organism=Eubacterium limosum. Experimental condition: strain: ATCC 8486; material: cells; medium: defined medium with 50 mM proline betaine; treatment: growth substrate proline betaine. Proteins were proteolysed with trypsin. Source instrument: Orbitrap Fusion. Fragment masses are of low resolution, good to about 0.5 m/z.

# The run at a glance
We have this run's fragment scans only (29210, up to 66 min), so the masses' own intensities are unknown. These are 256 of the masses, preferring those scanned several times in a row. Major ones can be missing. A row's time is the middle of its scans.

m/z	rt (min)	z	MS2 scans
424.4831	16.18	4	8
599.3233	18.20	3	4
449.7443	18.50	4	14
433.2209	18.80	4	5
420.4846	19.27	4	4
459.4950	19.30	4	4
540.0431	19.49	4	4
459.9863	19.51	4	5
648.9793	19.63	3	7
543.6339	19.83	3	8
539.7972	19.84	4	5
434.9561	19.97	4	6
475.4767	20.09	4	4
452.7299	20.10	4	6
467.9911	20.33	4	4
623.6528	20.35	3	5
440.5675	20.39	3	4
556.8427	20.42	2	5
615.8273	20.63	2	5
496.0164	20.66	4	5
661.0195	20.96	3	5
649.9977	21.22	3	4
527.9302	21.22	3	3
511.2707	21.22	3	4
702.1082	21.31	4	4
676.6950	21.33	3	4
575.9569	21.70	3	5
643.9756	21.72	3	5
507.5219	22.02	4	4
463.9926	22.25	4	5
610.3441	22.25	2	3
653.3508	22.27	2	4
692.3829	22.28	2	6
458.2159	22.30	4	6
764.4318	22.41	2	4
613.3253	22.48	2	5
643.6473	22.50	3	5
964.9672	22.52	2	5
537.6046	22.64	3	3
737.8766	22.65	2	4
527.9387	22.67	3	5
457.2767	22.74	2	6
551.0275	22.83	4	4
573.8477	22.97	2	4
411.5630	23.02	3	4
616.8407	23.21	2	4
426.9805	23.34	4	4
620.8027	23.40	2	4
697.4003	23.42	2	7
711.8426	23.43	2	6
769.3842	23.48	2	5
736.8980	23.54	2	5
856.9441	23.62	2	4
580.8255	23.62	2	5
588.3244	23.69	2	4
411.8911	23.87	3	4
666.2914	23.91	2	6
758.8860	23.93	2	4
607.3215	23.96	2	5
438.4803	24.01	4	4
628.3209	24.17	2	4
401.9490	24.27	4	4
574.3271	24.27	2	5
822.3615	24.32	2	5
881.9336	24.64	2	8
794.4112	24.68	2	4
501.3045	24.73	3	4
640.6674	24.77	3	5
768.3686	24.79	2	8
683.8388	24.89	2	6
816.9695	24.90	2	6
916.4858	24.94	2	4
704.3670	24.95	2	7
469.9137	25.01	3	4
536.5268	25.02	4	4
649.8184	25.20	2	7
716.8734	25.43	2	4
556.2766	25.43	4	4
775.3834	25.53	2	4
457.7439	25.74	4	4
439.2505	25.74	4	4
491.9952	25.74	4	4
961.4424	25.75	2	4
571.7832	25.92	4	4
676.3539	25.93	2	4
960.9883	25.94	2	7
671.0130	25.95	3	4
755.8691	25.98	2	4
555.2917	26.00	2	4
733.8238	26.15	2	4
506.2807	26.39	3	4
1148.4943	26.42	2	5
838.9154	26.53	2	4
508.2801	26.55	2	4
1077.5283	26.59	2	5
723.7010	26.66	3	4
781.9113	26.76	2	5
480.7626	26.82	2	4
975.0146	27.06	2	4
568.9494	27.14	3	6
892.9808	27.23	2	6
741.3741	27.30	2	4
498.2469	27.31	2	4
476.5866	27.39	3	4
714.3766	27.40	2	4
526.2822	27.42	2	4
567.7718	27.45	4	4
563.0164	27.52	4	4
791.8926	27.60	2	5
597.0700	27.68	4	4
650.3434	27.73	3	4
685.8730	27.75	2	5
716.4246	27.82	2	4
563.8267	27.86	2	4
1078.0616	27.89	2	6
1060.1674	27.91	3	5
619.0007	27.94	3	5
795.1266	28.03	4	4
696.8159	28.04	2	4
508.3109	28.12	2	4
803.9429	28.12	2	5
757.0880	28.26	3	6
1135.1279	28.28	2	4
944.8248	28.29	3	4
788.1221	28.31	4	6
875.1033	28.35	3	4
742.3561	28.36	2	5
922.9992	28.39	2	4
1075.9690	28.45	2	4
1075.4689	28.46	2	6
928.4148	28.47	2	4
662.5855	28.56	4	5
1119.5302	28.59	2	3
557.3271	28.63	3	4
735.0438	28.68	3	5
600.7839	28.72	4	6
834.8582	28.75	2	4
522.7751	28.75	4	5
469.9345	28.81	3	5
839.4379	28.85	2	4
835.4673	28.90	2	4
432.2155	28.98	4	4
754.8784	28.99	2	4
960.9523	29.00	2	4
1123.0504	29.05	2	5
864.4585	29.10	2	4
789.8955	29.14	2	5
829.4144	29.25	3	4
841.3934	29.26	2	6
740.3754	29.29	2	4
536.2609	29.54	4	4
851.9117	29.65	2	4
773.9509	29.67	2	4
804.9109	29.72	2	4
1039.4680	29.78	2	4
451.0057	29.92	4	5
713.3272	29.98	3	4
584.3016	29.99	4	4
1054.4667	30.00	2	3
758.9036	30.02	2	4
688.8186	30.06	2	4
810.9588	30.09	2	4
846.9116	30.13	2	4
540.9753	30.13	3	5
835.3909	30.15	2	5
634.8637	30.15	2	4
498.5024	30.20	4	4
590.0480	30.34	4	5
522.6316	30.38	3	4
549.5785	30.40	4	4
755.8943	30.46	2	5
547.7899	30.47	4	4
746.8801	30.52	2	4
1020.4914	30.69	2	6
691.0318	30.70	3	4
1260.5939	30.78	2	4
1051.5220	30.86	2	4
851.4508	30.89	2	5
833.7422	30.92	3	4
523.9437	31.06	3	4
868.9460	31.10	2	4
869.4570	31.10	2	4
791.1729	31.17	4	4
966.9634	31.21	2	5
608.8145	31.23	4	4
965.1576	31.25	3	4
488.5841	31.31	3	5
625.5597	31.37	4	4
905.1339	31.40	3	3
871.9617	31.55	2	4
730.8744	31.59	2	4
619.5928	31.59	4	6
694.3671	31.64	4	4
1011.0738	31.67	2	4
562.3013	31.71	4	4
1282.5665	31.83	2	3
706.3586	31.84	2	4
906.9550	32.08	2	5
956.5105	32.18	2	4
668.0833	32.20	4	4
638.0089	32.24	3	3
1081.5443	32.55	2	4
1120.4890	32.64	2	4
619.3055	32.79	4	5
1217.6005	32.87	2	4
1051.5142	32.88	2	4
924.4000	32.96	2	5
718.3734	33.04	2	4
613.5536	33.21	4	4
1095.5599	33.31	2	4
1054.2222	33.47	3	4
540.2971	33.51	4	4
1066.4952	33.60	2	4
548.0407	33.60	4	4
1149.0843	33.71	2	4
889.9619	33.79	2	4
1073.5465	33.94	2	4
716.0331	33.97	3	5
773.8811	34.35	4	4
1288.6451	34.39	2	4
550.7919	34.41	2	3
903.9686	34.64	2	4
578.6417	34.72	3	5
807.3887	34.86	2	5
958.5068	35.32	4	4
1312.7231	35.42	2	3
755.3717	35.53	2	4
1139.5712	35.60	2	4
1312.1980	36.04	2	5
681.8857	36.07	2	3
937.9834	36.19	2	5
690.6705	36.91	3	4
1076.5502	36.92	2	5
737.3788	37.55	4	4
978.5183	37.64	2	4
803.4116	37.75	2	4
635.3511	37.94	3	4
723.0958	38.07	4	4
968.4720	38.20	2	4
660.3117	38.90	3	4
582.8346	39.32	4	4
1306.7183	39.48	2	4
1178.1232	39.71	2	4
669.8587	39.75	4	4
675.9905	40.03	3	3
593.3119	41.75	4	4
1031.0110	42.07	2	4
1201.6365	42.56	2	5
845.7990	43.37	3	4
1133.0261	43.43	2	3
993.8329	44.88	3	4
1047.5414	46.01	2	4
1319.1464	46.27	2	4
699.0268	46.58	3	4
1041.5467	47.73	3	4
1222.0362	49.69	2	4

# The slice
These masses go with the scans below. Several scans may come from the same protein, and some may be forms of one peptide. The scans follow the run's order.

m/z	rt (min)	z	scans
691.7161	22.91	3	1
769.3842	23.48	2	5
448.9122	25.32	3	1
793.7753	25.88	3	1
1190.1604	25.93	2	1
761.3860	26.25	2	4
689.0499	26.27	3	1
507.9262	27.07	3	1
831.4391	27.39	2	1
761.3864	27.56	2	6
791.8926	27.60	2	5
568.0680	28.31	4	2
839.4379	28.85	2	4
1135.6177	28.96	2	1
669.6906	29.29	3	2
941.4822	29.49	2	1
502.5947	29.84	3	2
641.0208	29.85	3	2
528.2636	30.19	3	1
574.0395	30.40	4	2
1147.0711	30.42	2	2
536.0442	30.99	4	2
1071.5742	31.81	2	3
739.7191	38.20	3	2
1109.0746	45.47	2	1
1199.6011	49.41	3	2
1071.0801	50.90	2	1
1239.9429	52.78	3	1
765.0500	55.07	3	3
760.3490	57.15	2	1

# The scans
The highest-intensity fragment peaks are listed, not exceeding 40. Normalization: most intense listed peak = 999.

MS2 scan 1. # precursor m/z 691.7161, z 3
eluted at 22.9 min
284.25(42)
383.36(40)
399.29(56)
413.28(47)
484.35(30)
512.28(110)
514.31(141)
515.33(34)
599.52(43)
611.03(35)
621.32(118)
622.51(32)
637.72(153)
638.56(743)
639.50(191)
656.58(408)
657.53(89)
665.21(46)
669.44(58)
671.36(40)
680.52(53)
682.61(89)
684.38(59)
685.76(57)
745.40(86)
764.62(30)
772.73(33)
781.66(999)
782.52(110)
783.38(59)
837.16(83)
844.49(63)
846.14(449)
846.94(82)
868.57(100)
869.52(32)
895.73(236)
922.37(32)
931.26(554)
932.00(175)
Top hit: VIAVEPTGSPVLSEGKAGPHK
Assignment confidence: strong, 90%
Source protein: Cysteine synthase (B2M23_08270, A0AAC9QTX2)
What each peak is:
ion	m/z
b4	383.36
a5	484.35
b5 or y10++	512.28
y19+++	621.32
y14++	682.61
y16++	781.66
y17-H2O++	837.16
y17++	846.14
b19++ or y18++	895.73
y19++	931.26

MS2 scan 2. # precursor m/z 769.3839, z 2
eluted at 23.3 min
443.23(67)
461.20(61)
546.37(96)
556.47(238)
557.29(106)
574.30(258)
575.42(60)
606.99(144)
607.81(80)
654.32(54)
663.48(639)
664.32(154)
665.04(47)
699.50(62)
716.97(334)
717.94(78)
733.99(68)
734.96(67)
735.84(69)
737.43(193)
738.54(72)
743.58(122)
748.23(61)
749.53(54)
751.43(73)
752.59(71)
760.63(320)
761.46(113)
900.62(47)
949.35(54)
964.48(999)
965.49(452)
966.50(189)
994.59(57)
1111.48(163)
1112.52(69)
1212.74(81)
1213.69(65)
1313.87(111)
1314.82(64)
Top hit: VILTM[Oxidation]PETM[Oxidation]SVER
Assignment confidence: strong, 90%
Source protein: Cysteine synthase (B2M23_08270, A0AAC9QTX2)
What each peak is:
ion	m/z
a5	546.37
b5-H2O or y9++	556.47
b5	574.30
b5 isotope	575.42
y10++	606.99
y11++	663.48
precursor-H2O++	760.63
y8	964.48
y8 isotope	965.49
y9	1111.48
y9 isotope	1112.52
y10	1212.74
y10 isotope	1213.69

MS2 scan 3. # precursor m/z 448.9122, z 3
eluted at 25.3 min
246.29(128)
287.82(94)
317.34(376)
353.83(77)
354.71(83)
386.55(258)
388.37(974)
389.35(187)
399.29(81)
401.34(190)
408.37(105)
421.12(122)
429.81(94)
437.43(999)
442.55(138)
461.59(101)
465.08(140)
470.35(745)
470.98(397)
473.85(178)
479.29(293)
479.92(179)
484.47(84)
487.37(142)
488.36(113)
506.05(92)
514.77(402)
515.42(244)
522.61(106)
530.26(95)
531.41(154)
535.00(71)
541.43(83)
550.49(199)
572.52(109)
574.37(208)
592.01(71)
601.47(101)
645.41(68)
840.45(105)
Top hit: SGNTGIGLASVAAAR
Assignment confidence: very strong, 99%
Source protein: Cysteine synthase (B2M23_08270, A0AAC9QTX2)
What each peak is:
ion	m/z
y2	246.29
y6++	287.82
y3	317.34
b9++	386.55
y4	388.37
y4 isotope	389.35
b5-H2O	399.29
y9++	408.37
b10++	429.81
y10++	465.08
b11-H2O++ or y5-NH3	470.35
b11++	479.29
y5	487.37
b12-H2O++	506.05
b12++	514.77
b6	530.26
y12-H2O++	535.00
b13-H2O++	541.43
b13++	550.49
y6	574.37
y13-H2O++	592.01
y7	645.41

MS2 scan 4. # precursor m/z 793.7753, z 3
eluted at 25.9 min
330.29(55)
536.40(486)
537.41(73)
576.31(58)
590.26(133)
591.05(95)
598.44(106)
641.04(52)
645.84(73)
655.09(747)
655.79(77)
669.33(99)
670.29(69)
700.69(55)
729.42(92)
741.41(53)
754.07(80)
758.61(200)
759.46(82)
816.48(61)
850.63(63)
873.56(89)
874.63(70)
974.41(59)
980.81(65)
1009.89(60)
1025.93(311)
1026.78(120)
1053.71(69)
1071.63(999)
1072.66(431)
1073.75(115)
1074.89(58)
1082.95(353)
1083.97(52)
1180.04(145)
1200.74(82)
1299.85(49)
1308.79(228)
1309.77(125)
Top hit: SKNPELKVIAVEPTGSPVLSEGK
Assignment confidence: weak, 50%
Also possible: SKNPEIKVIAVEPTGSPVLSEGK - weak, 50%
Mass alone cannot separate the I and L versions.
Source protein: Cysteine synthase (B2M23_08270, A0AAC9QTX2)
What each peak is (first sequence):
ion	m/z
b3	330.29
y11++	536.40
b11++	590.26
b12++	655.09
b6	669.33
y7	729.42
b14++	754.07
y8	816.48
y9	873.56
b19++	980.81
y20++	1025.93
y11-H2O	1053.71
y11	1071.63
y11 isotope	1072.66
y21++	1082.95
y12	1200.74
y13	1299.85
b12	1308.79
b12 isotope	1309.77

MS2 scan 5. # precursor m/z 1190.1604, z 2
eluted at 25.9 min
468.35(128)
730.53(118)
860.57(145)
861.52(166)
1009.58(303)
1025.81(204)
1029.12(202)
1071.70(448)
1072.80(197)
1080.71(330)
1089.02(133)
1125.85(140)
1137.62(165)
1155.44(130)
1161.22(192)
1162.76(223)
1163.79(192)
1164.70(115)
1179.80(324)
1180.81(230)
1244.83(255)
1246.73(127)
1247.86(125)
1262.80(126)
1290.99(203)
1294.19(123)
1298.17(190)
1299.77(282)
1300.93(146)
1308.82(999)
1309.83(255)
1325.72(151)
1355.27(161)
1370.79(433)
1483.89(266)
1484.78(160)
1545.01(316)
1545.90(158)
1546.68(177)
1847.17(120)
Top hit: SKNPELKVIAVEPTGSPVLSEGK
Assignment confidence: weak, 45%
Also possible: SKNPEIKVIAVEPTGSPVLSEGK - weak, 45%
Mass alone cannot separate the I and L versions.
Source protein: Cysteine synthase (B2M23_08270, A0AAC9QTX2)
What each peak is (first sequence):
ion	m/z
b9	1009.58
y20++	1025.81
y11	1071.70
y11 isotope	1072.80
b10	1080.71
b11-NH3	1162.76
b11-NH3 isotope	1163.79
b11	1179.80
b11 isotope	1180.81
y13	1299.77
y13 isotope	1300.93
b12	1308.82
b12 isotope	1309.83
y14	1370.79
y15	1483.89
y15 isotope	1484.78
b18	1847.17

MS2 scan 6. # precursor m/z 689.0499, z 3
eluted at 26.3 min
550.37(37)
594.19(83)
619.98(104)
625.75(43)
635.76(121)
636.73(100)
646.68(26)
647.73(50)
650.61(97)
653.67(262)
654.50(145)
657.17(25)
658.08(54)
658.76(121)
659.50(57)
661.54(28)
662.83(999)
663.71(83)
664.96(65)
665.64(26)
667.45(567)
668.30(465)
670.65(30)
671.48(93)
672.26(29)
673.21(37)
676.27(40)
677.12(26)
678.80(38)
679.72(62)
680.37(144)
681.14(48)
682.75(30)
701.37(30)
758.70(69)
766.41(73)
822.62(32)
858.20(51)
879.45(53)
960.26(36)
Top hit: KLLKAYGAELVLTDGAAGM[Oxidation]K
Assignment confidence: strong, 90%
Source protein: Cysteine synthase (B2M23_08270, A0AAC9QTX2)
What each peak is:
ion	m/z
y6	550.37
b11++	594.19
b12++	650.61
y8	766.41
b16++	822.62
b17++	858.20
y9	879.45

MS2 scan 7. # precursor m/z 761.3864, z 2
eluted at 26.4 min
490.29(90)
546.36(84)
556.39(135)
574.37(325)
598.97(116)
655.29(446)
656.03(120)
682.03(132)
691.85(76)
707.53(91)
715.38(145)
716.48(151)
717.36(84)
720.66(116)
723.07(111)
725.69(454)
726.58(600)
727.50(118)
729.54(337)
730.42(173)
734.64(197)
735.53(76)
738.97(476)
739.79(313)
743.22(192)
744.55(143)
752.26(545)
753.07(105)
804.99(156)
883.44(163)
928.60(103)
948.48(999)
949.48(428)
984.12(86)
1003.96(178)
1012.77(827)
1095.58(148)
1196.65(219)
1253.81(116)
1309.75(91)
Compared with scan 2, the neutral mass is about 16.00 Da lighter. Shared peaks include that scan's b5. Moved by the same mass, divided by the ion's charge: scan 2's y8 to 948.48, y9 to 1095.58, y10 to 1196.65, y10++ to 598.97, y11++ to 655.29.
Top hit: VILTM[Oxidation]PETMSVER
Assignment confidence: strong, 90%
Source protein: Cysteine synthase (B2M23_08270, A0AAC9QTX2)
What each peak is:
ion	m/z
y4	490.29
a5	546.36
b5-H2O	556.39
b5	574.37
y10++	598.97
y11++	655.29
precursor-H2O++	752.26
b8-H2O	883.44
y8	948.48
y8 isotope	949.48
y9	1095.58
y10	1196.65
y11	1309.75

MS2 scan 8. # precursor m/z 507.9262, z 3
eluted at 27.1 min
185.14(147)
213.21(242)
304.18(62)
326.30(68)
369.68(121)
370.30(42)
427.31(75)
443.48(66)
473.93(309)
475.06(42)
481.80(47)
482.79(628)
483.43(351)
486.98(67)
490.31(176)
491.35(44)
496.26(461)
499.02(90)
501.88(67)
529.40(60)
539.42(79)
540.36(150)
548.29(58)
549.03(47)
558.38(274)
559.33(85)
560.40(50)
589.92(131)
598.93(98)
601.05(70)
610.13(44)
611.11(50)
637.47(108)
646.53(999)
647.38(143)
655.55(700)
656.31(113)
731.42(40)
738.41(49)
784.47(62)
The same neutral mass as scan 7, in a different charge state. A modification may sit on another residue here, which would move the fragments between the two sites. Recurring here: scan 7's y4, y10++ and y11++.
Top hit: VILTMPETM[Oxidation]SVER
Assignment confidence: very strong, 99%
Source protein: Cysteine synthase (B2M23_08270, A0AAC9QTX2)
What each peak is:
ion	m/z
a2	185.14
b2	213.21
y2	304.18
b3	326.30
y6++	369.68
b4	427.31
b8++	443.48
y8-H2O++	473.93
y8++	482.79
y4	490.31
y4 isotope	491.35
y9-H2O++	539.42
b5-H2O	540.36
y9++	548.29
b5	558.38
b5 isotope	559.33
y10-H2O++	589.92
y10++	598.93
b11-H2O++	601.05
y5 or b6-H2O	637.47
y11-H2O++	646.53
y11++	655.55
y6	738.41
b7	784.47

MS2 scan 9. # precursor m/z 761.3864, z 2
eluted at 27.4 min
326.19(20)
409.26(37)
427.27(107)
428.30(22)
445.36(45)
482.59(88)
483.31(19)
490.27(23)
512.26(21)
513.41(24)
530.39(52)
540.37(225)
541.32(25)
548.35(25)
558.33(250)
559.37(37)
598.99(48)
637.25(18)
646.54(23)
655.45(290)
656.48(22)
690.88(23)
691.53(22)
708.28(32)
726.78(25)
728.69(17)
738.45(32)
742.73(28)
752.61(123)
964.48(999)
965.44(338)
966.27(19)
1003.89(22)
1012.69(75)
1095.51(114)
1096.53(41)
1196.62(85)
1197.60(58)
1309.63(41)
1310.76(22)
Same precursor as scan 7. A modification may sit on another residue here, which would move the fragments between the two sites. The peaks in common include that scan's y4, y9, y10, y10++ and y11.
Top hit: VILTMPETM[Oxidation]SVER
Assignment confidence: very strong, 99%
Source protein: Cysteine synthase (B2M23_08270, A0AAC9QTX2)
What each peak is:
ion	m/z
b3	326.19
b4-H2O	409.26
b4	427.27
b4 isotope	428.30
y8++	482.59
y4	490.27
a5	530.39
b5-H2O	540.37
y9++	548.35
b5	558.33
b5 isotope	559.37
y10++	598.99
y5	637.25
b6	655.45
b6 isotope	656.48
y6	738.45
precursor-H2O++	752.61
y8	964.48
y8 isotope	965.44
y9	1095.51
y9 isotope	1096.53
y10	1196.62
y10 isotope	1197.60
y11	1309.63
y11 isotope	1310.76

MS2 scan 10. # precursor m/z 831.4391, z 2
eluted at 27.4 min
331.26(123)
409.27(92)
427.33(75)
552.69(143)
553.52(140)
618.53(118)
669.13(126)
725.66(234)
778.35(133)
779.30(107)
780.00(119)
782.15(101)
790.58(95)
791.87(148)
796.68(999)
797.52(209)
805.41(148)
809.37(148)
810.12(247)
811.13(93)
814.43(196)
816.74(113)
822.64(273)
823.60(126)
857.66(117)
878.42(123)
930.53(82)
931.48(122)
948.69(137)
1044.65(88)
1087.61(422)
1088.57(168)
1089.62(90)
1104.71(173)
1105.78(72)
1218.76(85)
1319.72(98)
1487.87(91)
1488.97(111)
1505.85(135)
Compared with scan 9, the neutral mass is about 140.11 Da heavier. The peaks in common include that scan's b4. Shifted by that mass, divided by the ion's charge: scan 9's y6 to 878.42 (y7 here), y8 to 1104.71 (y9 here), y9++ to 618.53 (y10++ here), y10++ to 669.13 (y11++ here).
Top hit: VILTMPETMSVERR
Assignment confidence: very strong, 99%
Source protein: Cysteine synthase (B2M23_08270, A0AAC9QTX2)
What each peak is:
ion	m/z
y2	331.26
b4-H2O	409.27
b4	427.33
y10++	618.53
y11++	669.13
y12++	725.66
y13++	782.15
precursor-H2O++	822.64
y7	878.42
y9-NH3	1087.61
y9-NH3 isotope	1088.57
y9	1104.71
y9 isotope	1105.78
y11-NH3	1319.72
b13	1487.87

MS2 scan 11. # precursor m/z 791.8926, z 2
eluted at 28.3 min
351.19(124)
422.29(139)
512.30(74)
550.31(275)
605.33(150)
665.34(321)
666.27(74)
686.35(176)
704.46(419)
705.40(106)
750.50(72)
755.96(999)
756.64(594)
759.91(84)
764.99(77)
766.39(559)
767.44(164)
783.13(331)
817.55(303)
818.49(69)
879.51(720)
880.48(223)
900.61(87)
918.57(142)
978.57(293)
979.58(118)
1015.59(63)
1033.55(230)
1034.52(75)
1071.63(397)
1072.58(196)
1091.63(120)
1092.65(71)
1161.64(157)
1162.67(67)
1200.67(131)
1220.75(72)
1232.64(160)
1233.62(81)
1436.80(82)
Against scan 6, the neutral mass is about 482.36 Da lighter. Recurring here: that scan's y6, y8 and y9.
Top hit: AYGAELVLTDGAAGM[Oxidation]K
Assignment confidence: very strong, 99%
Source protein: Cysteine synthase (B2M23_08270, A0AAC9QTX2)
What each peak is:
ion	m/z
y3	351.19
y4	422.29
y6	550.31
b6	605.33
y7	665.34
y7 isotope	666.27
b7-H2O	686.35
b7	704.46
b7 isotope	705.40
y15++	756.64
y8	766.39
y8 isotope	767.44
precursor-H2O++	783.13
b8	817.55
b8 isotope	818.49
y9	879.51
y9 isotope	880.48
b9-H2O	900.61
b9	918.57
y10	978.57
y10 isotope	979.58
b10-H2O	1015.59
b10	1033.55
b10 isotope	1034.52
y11	1091.63
y11 isotope	1092.65
b12	1161.64
b12 isotope	1162.67
y12	1220.75
b13	1232.64
b13 isotope	1233.62
b15	1436.80

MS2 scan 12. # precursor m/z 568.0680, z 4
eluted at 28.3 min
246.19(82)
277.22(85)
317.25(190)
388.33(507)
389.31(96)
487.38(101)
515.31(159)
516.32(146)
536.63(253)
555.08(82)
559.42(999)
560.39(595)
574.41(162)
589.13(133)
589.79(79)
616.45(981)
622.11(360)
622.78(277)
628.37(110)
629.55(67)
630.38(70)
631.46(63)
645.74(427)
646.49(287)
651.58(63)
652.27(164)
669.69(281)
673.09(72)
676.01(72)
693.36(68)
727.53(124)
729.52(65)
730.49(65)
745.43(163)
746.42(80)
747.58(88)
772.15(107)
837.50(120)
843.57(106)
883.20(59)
Relative to scan 3, the neutral mass is about 924.53 Da heavier. Shared peaks include scan 3's y2, y3, y4, y5 and y6.
Top hit: KGSVIIEPTSGNTGIGLASVAAAR
Assignment confidence: strong, 90%
Source protein: Cysteine synthase (B2M23_08270, A0AAC9QTX2)
What each peak is:
ion	m/z
y2	246.19
y3	317.25
y4	388.33
y4 isotope	389.31
y5	487.38
y6	574.41
y7-NH3	628.37
y15++	673.09
b7	727.53
b16-H2O++	747.58
y17++	772.15
b19-H2O++	883.20

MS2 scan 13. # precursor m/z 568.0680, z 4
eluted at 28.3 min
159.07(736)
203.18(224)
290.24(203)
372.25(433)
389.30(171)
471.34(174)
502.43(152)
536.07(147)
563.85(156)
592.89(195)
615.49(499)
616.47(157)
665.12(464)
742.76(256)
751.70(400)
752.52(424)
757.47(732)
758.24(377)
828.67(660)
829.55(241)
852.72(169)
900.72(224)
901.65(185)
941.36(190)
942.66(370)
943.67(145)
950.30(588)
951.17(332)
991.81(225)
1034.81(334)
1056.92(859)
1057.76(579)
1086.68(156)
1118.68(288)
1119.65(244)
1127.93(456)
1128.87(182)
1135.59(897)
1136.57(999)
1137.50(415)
Top hit: none found

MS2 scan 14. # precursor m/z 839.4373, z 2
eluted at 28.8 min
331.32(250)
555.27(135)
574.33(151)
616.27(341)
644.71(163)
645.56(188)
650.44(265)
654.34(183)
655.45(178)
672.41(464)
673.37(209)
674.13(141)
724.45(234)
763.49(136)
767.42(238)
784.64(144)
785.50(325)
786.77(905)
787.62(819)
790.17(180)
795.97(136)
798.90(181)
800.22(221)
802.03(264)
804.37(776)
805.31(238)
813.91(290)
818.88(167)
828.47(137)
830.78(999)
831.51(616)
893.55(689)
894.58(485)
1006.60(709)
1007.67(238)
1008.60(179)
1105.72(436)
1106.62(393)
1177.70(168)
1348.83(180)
Top hit: VILTMPETM[Oxidation]SVERR
Assignment confidence: weak, 60%
Also possible: VILTM[Oxidation]PETMSVERR - very weak, 30%
The doubt is over which residue is modified.
Source protein: Cysteine synthase (B2M23_08270, A0AAC9QTX2)
What each peak is (first sequence):
ion	m/z
y2	331.32
y12-H2O++	724.45
b7	784.64
y13++	790.17
precursor-H2O++	830.78

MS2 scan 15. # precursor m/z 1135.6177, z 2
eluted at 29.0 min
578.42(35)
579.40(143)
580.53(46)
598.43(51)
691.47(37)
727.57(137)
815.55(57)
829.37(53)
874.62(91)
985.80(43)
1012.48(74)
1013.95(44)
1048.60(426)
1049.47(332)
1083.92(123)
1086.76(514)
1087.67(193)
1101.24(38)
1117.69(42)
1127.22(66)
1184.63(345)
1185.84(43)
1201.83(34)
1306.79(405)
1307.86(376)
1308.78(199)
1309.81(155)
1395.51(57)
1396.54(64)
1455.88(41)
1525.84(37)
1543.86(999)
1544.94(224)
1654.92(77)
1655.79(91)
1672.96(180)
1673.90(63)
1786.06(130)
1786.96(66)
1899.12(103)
Top hit: KGSVIIEPTSGN[Deamidated]TGIGLASVAAAR
Assignment confidence: strong, 90%
Source protein: Cysteine synthase (B2M23_08270, A0AAC9QTX2)
What each peak is:
ion	m/z
b6	598.43
b7	727.57
y9	815.55
y11	985.80
b23++	1048.60
y12	1086.76
y12 isotope	1087.67
b12	1184.63
y13	1201.83
b15	1455.88
y17-H2O	1525.84
y17	1543.86
y17 isotope	1544.94
y18-H2O	1654.92
y18	1672.96
y18 isotope	1673.90
y19	1786.06
y19 isotope	1786.96
y20	1899.12

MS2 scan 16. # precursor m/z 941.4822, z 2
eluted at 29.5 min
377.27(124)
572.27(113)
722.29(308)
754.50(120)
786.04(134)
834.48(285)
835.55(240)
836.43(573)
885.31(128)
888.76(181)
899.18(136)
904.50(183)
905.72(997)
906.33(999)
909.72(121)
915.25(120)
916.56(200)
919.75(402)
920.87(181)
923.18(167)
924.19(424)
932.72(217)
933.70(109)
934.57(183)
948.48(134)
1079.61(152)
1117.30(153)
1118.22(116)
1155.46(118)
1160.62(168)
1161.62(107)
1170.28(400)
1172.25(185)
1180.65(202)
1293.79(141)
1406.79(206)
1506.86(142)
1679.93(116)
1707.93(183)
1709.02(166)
Top hit: GYRVILTMPETMSVER
Assignment confidence: very strong, 99%
Source protein: Cysteine synthase (B2M23_08270, A0AAC9QTX2)
What each peak is:
ion	m/z
b3	377.27
y6	722.29
y7-NH3	834.48
b8-H2O	916.56
precursor-H2O++	932.72
b8	934.57
y8	948.48
y9	1079.61
b10	1160.62
b10 isotope	1161.62
y10	1180.65
y11	1293.79
y12	1406.79
a15	1679.93
b15	1707.93
b15 isotope	1709.02

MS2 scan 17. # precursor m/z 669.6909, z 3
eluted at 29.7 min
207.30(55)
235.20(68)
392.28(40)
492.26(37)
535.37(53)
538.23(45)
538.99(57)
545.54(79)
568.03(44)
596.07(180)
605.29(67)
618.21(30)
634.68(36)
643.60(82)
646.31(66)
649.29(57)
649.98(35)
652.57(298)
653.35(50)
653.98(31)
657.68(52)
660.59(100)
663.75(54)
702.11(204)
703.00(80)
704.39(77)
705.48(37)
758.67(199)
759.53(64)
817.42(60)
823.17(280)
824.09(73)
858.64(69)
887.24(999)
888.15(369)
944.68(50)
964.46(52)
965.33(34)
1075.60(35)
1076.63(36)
Against scan 11, the neutral mass is about 424.28 Da heavier. The peaks in common include that scan's b6, b7 and b8.
Top hit: AYGAELVLTDGAAGMKGAIAK
Assignment confidence: strong, 90%
Source protein: Cysteine synthase (B2M23_08270, A0AAC9QTX2)
What each peak is:
ion	m/z
b2	235.20
b5	492.26
y13++	596.07
b6	605.29
y14-H2O++	643.60
y14++	652.57
y15++ or b15-H2O++	702.11
b7	704.39
b7 isotope	705.48
y16++	758.67
b8	817.42
y17++	823.17
y18++	858.64
y19++	887.24

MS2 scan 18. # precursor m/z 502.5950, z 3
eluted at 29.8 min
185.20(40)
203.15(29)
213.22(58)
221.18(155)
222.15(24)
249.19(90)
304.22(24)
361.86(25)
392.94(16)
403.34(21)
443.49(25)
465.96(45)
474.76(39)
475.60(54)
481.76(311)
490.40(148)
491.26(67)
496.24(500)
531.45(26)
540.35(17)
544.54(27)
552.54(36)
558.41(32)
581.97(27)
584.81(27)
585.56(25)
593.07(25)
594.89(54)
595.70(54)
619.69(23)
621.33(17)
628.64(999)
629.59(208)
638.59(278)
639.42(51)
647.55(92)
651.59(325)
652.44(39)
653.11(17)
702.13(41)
Relative to scan 8, this peptide measures about 15.99 Da lighter. Shared peaks include that scan's b2, b5, b8++, y2 and y4. Shifted by that mass, divided by the ion's charge: that scan's y6++ to 361.86, y8++ to 474.76, y11++ to 647.55.
Top hit: VILTMPETMSVER
Assignment confidence: very strong, 99%
Source protein: Cysteine synthase (B2M23_08270, A0AAC9QTX2)
What each peak is:
ion	m/z
a2	185.20
b2	213.22
y2	304.22
y6++	361.86
y3	403.34
b8++	443.49
y8++	474.76
y4	490.40
b5	558.41
y5	621.33
y11-H2O++	638.59
y11++	647.55

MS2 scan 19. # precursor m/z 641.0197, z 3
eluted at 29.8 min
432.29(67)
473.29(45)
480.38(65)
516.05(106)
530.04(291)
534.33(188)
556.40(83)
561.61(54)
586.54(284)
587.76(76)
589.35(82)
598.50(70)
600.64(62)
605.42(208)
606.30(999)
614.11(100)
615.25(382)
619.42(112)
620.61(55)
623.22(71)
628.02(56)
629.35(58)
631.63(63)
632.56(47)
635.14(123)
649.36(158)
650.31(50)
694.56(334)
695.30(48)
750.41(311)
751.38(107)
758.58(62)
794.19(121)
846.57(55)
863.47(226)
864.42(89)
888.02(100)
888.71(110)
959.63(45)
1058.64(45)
Top hit: LLKAYGAELVLTDGAAGMK
Assignment confidence: very strong, 99%
Source protein: Cysteine synthase (B2M23_08270, A0AAC9QTX2)
What each peak is:
ion	m/z
y9++	432.29
b9++	480.38
b10++	530.04
y6	534.33
b11++	586.54
b5	589.35
b12-H2O++	628.02
precursor-H2O+++	635.14
y7	649.36
y7 isotope	650.31
b13++	694.56
y8	750.41
y8 isotope	751.38
b15++	758.58
b16++	794.19
b8	846.57
y9	863.47
y9 isotope	864.42
b18++	888.02
b9	959.63
b10	1058.64

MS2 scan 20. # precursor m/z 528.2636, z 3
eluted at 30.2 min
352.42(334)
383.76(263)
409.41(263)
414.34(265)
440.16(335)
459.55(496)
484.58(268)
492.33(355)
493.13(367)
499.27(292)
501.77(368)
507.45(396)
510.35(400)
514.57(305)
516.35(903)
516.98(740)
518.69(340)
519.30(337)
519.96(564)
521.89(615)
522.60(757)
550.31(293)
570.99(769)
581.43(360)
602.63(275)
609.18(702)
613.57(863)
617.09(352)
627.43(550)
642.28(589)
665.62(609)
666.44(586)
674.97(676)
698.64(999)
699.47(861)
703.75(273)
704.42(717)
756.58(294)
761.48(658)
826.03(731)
The same neutral mass as scan 11, in a different charge state, but 2 min later. Shared peaks include that scan's b7, y6 and y15++.
Top hit: AYGAELVLTDGAAGM[Oxidation]K
Assignment confidence: very strong, 99%
Source protein: Cysteine synthase (B2M23_08270, A0AAC9QTX2)
What each peak is:
ion	m/z
y8++	383.76
b8++	409.41
y9++	440.16
b5	492.33
y5	493.13
precursor-H2O+++	522.60
y6	550.31
b12++	581.43
b13++	617.09
y14++	674.97
b7	704.42
y15++	756.58

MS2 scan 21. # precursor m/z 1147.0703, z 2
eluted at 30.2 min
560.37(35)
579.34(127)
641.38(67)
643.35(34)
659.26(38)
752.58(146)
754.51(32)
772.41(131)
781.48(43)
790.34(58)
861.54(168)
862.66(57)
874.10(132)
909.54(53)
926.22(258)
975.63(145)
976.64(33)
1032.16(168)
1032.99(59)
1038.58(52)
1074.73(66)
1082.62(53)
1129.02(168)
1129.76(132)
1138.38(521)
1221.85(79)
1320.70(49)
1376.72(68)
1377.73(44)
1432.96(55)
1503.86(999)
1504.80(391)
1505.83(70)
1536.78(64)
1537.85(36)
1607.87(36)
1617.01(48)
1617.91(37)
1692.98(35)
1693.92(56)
Top hit: ETPDSFIPGQFVNPANPAVHR
Assignment confidence: very strong, 99%
Source protein: Cysteine synthase (B2M23_08270, A0AAC9QTX2)
What each peak is:
ion	m/z
y5	579.34
b6-H2O	659.26
y14++	752.58
b7-H2O	772.41
b7	790.34
y8	861.54
y8 isotope	862.66
y17++	926.22
y9	975.63
y9 isotope	976.64
y19++	1032.16
y10	1074.73
y20++	1082.62
precursor-H2O++	1138.38
y11	1221.85
b13	1432.96
y14	1503.86
y14 isotope	1504.80
y15	1617.01
y15 isotope	1617.91

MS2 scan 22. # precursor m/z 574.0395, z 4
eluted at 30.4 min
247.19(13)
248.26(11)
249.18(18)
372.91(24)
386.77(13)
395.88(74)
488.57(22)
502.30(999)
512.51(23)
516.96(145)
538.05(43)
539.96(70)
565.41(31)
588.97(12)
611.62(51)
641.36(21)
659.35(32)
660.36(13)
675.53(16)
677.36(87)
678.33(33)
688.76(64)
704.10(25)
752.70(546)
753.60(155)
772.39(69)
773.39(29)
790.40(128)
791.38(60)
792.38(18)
Top hit: ETPDSFIPGQFVNPANPAVHR
Assignment confidence: strong, 90%
Source protein: Cysteine synthase (B2M23_08270, A0AAC9QTX2)
What each peak is:
ion	m/z
y14+++	502.30
y10++	538.05
b6-H2O	659.35
b6-H2O isotope	660.36
b6	677.36
b6 isotope	678.33
y13++	704.10
y14++	752.70
b7-H2O	772.39
b7-H2O isotope	773.39
b7	790.40
b7 isotope	791.38

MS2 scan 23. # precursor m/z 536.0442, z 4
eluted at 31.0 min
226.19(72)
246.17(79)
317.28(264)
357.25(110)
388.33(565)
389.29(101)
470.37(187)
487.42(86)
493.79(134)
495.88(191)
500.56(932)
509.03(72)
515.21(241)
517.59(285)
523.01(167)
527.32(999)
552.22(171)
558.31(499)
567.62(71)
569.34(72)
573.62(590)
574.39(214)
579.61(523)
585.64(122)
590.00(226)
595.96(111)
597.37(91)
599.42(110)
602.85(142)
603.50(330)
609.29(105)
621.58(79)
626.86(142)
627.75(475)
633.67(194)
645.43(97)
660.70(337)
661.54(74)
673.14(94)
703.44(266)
Against scan 12, this peptide measures about 128.10 Da lighter. Shared peaks include that scan's y2, y3, y4, y5 and y15++. Moved by the same mass: that scan's b7 to 599.42 (b6 here).
Top hit: GSVIIEPTSGNTGIGLASVAAAR
Assignment confidence: very strong, 99%
Source protein: Cysteine synthase (B2M23_08270, A0AAC9QTX2)
What each peak is:
ion	m/z
b3-H2O	226.19
y2	246.17
y3	317.28
b4	357.25
y4	388.33
y4 isotope	389.29
b5	470.37
y5	487.42
y11++	493.79
b6	599.42
y7	645.43
y15++	673.14

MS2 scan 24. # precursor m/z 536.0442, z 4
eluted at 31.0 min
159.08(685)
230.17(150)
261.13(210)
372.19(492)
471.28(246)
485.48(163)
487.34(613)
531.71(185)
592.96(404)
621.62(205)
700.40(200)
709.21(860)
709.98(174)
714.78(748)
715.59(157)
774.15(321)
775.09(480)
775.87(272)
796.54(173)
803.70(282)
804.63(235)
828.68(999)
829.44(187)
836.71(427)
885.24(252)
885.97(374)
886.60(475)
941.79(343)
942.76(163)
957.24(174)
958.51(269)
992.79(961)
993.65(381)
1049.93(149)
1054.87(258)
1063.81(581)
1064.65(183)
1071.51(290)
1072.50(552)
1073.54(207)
Top hit: GSVIIEPTSGNTGIGLASVAAAR
Assignment confidence: weak, 60%
Source protein: Cysteine synthase (B2M23_08270, A0AAC9QTX2), if the peptide is right
What each peak is:
ion	m/z
y3++	159.08
b10++	471.28
y5	487.34
precursor-H2O++++	531.71
y18++	836.71

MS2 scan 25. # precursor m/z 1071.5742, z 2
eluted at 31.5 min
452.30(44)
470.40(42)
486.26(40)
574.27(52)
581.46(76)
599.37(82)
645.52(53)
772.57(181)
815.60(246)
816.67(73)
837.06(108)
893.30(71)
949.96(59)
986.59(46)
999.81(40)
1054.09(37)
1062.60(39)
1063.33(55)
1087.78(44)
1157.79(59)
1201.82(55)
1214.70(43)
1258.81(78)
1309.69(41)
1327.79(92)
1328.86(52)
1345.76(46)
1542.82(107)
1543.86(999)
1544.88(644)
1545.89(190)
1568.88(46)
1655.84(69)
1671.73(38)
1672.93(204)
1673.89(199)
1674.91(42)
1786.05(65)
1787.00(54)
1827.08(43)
Against scan 15, this peptide measures about 128.09 Da lighter. The peaks in common include that scan's y9, y13, y17, y18 and y19. Shifted by that mass: that scan's b7 to 599.37 (b6 here), b15 to 1327.79 (b14 here).
Top hit: GSVIIEPTSGN[Deamidated]TGIGLASVAAAR
Assignment confidence: weak, 55%
Source protein: Cysteine synthase (B2M23_08270, A0AAC9QTX2), if the peptide is right
What each peak is:
ion	m/z
b5-H2O	452.30
b6-H2O	581.46
b6	599.37
y7	645.52
y17++	772.57
y9	815.60
y9 isotope	816.67
y18++	837.06
y21++	999.81
precursor-H2O++	1062.60
b12	1157.79
y13	1201.82
b13	1214.70
y14	1258.81
b14-H2O	1309.69
b14	1327.79
y15	1345.76
y17	1543.86
y17 isotope	1544.88
b17	1568.88
y18	1672.93
y18 isotope	1673.89
y19	1786.05
y19 isotope	1787.00

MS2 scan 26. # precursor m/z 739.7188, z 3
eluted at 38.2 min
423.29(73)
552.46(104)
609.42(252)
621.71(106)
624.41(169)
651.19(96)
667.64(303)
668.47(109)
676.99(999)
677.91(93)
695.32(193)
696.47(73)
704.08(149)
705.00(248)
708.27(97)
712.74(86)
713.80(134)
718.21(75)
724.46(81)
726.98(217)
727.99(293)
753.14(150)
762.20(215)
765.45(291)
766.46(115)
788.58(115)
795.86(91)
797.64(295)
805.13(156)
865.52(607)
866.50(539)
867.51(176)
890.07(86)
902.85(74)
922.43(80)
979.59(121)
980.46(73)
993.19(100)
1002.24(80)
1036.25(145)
Top hit: VDYFVAGIGTGGTITGVGEYLK
Assignment confidence: very strong, 99%
Source protein: Cysteine synthase (B2M23_08270, A0AAC9QTX2)
What each peak is:
ion	m/z
y3	423.29
y4	552.46
y5	609.42
b5	624.41
b14-H2O++	667.64
y14++	676.99
b6	695.32
b6 isotope	696.47
b15-H2O++	718.21
a7 or y15-H2O++	724.46
b15++	726.98
y16-H2O++	753.14
y16++	762.20
y7	765.45
y7 isotope	766.46
y17-H2O++	788.58
y17++	797.64
b17++	805.13
b8	865.52
y8	866.50
y8 isotope	867.51
b9	922.43
y9	979.59
y9 isotope	980.46
y20-H2O++	993.19
y20++	1002.24
b21++	1036.25

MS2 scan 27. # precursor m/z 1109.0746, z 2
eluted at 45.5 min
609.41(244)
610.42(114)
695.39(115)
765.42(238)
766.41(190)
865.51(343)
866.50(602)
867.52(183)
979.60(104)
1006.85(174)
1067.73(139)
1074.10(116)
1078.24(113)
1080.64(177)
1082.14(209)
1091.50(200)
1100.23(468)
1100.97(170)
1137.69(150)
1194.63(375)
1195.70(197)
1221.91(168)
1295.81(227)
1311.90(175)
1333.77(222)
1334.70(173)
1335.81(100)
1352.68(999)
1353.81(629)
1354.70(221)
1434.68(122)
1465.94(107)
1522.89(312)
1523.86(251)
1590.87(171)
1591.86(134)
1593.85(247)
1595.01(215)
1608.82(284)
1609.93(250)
Same neutral mass as scan 26, in a different charge state, but 7 min later. The peaks in common include that scan's b6, b8, y5, y7, y8 and y9.
Top hit: VDYFVAGIGTGGTITGVGEYLK
Assignment confidence: very strong, 99%
Source protein: Cysteine synthase (B2M23_08270, A0AAC9QTX2)
What each peak is:
ion	m/z
y5	609.41
y5 isotope	610.42
b6	695.39
y7	765.42
b8	865.51
y8	866.50
y8 isotope	867.52
y9	979.60
y10	1080.64
precursor-H2O++	1100.23
y11	1137.69
y12	1194.63
y12 isotope	1195.70
y13	1295.81
b14-H2O	1333.77
y14	1352.68
y14 isotope	1353.81
b15-H2O	1434.68
y15	1465.94
y16	1522.89
y16 isotope	1523.86
b17-H2O	1590.87
b17-H2O isotope	1591.86
y17	1593.85
y17 isotope	1595.01
b17	1608.82
b17 isotope	1609.93

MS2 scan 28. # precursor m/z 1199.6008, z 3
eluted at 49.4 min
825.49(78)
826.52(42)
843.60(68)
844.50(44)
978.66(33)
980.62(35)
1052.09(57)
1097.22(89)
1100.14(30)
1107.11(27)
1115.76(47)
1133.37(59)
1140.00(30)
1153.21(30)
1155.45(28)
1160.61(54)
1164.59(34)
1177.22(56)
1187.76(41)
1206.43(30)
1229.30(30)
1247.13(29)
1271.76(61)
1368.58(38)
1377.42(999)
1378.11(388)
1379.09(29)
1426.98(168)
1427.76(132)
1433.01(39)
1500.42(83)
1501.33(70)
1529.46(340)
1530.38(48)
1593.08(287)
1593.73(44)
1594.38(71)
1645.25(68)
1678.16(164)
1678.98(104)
Top hit: IQGIGAGFVPDTLN[Deamidated]TGVYDEIIKVDNEDAFATGR
Assignment confidence: very weak, 35%
Also possible: IQGIGAGFVPDTLNTGVYDEIIKVDN[Deamidated]EDAFATGR - very weak, 30%; IQGIGAGFVPDTLNTGVYDEIIKVDNEDAFATGR as its M+1 isotope - very weak, 15%
Source protein: Cysteine synthase (B2M23_08270, A0AAC9QTX2), if the peptide is right
What each peak is (first sequence):
ion	m/z
b9-H2O	825.49
b9	843.60
b9 isotope	844.50
y17++	978.66
y9	980.62
y20++	1107.11
y21++	1164.59
y23++	1271.76
y25++	1377.42
y26++	1426.98
y27++	1500.42
y28++	1529.46
y30++	1593.08
y32++ or y15	1678.16

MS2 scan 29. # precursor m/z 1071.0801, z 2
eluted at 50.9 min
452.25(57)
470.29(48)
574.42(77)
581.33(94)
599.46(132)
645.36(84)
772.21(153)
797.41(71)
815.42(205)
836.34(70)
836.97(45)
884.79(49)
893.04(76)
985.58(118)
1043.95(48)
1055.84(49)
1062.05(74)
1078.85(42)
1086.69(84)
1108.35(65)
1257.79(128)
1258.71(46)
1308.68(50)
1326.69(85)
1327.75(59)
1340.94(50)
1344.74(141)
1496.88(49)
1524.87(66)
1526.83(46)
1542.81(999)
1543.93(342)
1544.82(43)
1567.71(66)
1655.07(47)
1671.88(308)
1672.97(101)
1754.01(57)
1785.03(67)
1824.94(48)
Against scan 12, this peptide measures about 128.10 Da lighter. The peaks in common include that scan's y6 and y17++. Moved by the same mass: scan 12's b7 to 599.46 (b6 here).
Top hit: GSVIIEPTSGNTGIGLASVAAAR
Assignment confidence: very strong, 99%
Source protein: Cysteine synthase (B2M23_08270, A0AAC9QTX2)
What each peak is:
ion	m/z
b5-H2O	452.25
y6	574.42
b6-H2O	581.33
b6	599.46
y7	645.36
y17++	772.21
b8	797.41
y9	815.42
y18++	836.34
y19++	893.04
y11	985.58
precursor-H2O++	1062.05
y12	1086.69
y14	1257.79
y14 isotope	1258.71
b14-H2O	1308.68
b14	1326.69
y15	1344.74
b16	1496.88
y17-H2O	1524.87
y17	1542.81
y17 isotope	1543.93
b17	1567.71
y18	1671.88
y18 isotope	1672.97
b19	1754.01
y19	1785.03
b20	1824.94

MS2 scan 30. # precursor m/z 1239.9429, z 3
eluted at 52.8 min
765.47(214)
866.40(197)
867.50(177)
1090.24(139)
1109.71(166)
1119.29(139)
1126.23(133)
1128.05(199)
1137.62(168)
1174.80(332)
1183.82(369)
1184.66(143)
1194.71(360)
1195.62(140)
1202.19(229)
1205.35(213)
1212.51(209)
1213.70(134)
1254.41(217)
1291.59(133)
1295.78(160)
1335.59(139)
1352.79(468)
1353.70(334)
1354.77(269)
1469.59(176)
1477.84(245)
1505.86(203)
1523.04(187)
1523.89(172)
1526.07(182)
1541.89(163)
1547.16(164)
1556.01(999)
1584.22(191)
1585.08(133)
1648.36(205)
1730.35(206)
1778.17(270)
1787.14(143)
Against scan 27, this peptide measures about 1500.67 Da heavier. Recurring here: scan 27's y7, y8, y11, y12, y13 and y14.
Top hit: ATTGPEIWEDTDGKVDYFVAGIGTGGTITGVGEYLK
Assignment confidence: strong, 90%
Source protein: Cysteine synthase (B2M23_08270, A0AAC9QTX2)
What each peak is:
ion	m/z
y7	765.47
y8	866.40
y11	1137.62
b22-H2O++	1174.80
b22++	1183.82
y12	1194.71
y12 isotope	1195.62
b23++	1212.51
b25++	1291.59
y13	1295.78
y14	1352.79
y14 isotope	1353.70
b30++ or y16-NH3	1505.86
b32++	1584.22
b33++	1648.36

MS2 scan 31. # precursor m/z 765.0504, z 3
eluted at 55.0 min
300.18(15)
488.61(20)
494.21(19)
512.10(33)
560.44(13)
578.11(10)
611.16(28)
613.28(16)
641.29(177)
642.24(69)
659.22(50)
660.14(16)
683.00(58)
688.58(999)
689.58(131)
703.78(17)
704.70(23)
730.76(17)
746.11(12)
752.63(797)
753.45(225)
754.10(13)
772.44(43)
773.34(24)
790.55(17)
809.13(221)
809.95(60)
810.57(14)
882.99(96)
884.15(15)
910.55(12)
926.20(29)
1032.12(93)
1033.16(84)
Same neutral mass as scan 21, in a different charge state, but 25 min later. The peaks in common include that scan's y14++, y17++ and y19++.
Top hit: ETPDSFIPGQFVNPANPAVHR
Assignment confidence: strong, 90%
Source protein: Cysteine synthase (B2M23_08270, A0AAC9QTX2)
What each peak is:
ion	m/z
y9++	488.61
b5-H2O	512.10
y11++	611.16
b6-H2O	659.22
b6-H2O isotope	660.14
y19+++	688.58
y14++	752.63
b7-H2O	772.44
b7-H2O isotope	773.34
y15++	809.13
y17++	926.20
y19++	1032.12

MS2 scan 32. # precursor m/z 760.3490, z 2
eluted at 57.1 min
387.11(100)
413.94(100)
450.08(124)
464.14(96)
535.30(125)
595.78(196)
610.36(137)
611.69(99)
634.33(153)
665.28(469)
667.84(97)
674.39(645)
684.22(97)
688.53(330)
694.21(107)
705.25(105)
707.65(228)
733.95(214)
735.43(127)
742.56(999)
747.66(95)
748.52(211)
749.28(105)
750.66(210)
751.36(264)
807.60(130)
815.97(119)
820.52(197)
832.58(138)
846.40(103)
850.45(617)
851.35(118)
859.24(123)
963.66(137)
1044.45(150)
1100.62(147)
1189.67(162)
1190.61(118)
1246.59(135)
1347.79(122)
Top hit: ATTGPEIWEDTDGK
Assignment confidence: very strong, 99%
Source protein: Cysteine synthase (B2M23_08270, A0AAC9QTX2)
What each peak is:
ion	m/z
y5	535.30
y12++	674.39
precursor-H2O++	751.36
y7	850.45
y7 isotope	851.35
y8	963.66
b10	1100.62
y10	1189.67
y10 isotope	1190.61
y11	1246.59
y12	1347.79

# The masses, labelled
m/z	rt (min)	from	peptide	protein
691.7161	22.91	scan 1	VIAVEPTGSPVLSEGKAGPHK	Cysteine synthase (A0AAC9QTX2)
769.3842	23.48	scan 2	VILTM[Oxidation]PETM[Oxidation]SVER	Cysteine synthase (A0AAC9QTX2)
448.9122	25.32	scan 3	SGNTGIGLASVAAAR	Cysteine synthase (A0AAC9QTX2)
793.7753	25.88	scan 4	SKNPELKVIAVEPTGSPVLSEGK (I or L uncertain)	Cysteine synthase (A0AAC9QTX2)
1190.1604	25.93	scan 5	SKNPELKVIAVEPTGSPVLSEGK (I or L uncertain)	Cysteine synthase (A0AAC9QTX2)
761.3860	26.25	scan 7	VILTM[Oxidation]PETMSVER	Cysteine synthase (A0AAC9QTX2)
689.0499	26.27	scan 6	KLLKAYGAELVLTDGAAGM[Oxidation]K	Cysteine synthase (A0AAC9QTX2)
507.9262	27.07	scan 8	VILTMPETM[Oxidation]SVER	Cysteine synthase (A0AAC9QTX2)
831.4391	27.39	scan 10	VILTMPETMSVERR	Cysteine synthase (A0AAC9QTX2)
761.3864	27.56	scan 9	VILTMPETM[Oxidation]SVER	Cysteine synthase (A0AAC9QTX2)
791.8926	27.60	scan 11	AYGAELVLTDGAAGM[Oxidation]K	Cysteine synthase (A0AAC9QTX2)
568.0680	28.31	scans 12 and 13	KGSVIIEPTSGNTGIGLASVAAAR	Cysteine synthase (A0AAC9QTX2)
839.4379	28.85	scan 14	VILTMPETM[Oxidation]SVERR (site uncertain)	Cysteine synthase (A0AAC9QTX2)
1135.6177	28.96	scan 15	KGSVIIEPTSGN[Deamidated]TGIGLASVAAAR	Cysteine synthase (A0AAC9QTX2)
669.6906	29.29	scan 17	AYGAELVLTDGAAGMKGAIAK	Cysteine synthase (A0AAC9QTX2)
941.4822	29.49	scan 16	GYRVILTMPETMSVER	Cysteine synthase (A0AAC9QTX2)
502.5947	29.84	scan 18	VILTMPETMSVER	Cysteine synthase (A0AAC9QTX2)
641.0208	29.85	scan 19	LLKAYGAELVLTDGAAGMK	Cysteine synthase (A0AAC9QTX2)
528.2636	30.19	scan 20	AYGAELVLTDGAAGM[Oxidation]K	Cysteine synthase (A0AAC9QTX2)
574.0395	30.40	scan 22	ETPDSFIPGQFVNPANPAVHR	Cysteine synthase (A0AAC9QTX2)
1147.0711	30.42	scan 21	ETPDSFIPGQFVNPANPAVHR	Cysteine synthase (A0AAC9QTX2)
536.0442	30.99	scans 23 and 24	GSVIIEPTSGNTGIGLASVAAAR	Cysteine synthase (A0AAC9QTX2)
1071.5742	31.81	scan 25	GSVIIEPTSGN[Deamidated]TGIGLASVAAAR (uncertain)	Cysteine synthase (A0AAC9QTX2), if the peptide is right
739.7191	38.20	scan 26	VDYFVAGIGTGGTITGVGEYLK	Cysteine synthase (A0AAC9QTX2)
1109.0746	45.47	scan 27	VDYFVAGIGTGGTITGVGEYLK	Cysteine synthase (A0AAC9QTX2)
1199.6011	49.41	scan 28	IQGIGAGFVPDTLN[Deamidated]TGVYDEIIKVDNEDAFATGR (only a guess)	Cysteine synthase (A0AAC9QTX2), if the peptide is right
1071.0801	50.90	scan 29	GSVIIEPTSGNTGIGLASVAAAR	Cysteine synthase (A0AAC9QTX2)
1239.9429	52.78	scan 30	ATTGPEIWEDTDGKVDYFVAGIGTGGTITGVGEYLK	Cysteine synthase (A0AAC9QTX2)
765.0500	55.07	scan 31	ETPDSFIPGQFVNPANPAVHR	Cysteine synthase (A0AAC9QTX2)
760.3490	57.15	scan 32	ATTGPEIWEDTDGK	Cysteine synthase (A0AAC9QTX2)

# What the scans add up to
- Scans 1, 2, 3, 4, 5, 6, 7, 8, 9, 10, 11, 12, 14, 15, 16, 17, 18, 19, 20, 21, 22, 23, 26, 27, 29, 30, 31 and 32: 16 peptides of Cysteine synthase (B2M23_08270, A0AAC9QTX2). These scans cover residues 66-131 and 138-222 of its 310 residues. Scans 24, 25 and 28 may belong here too.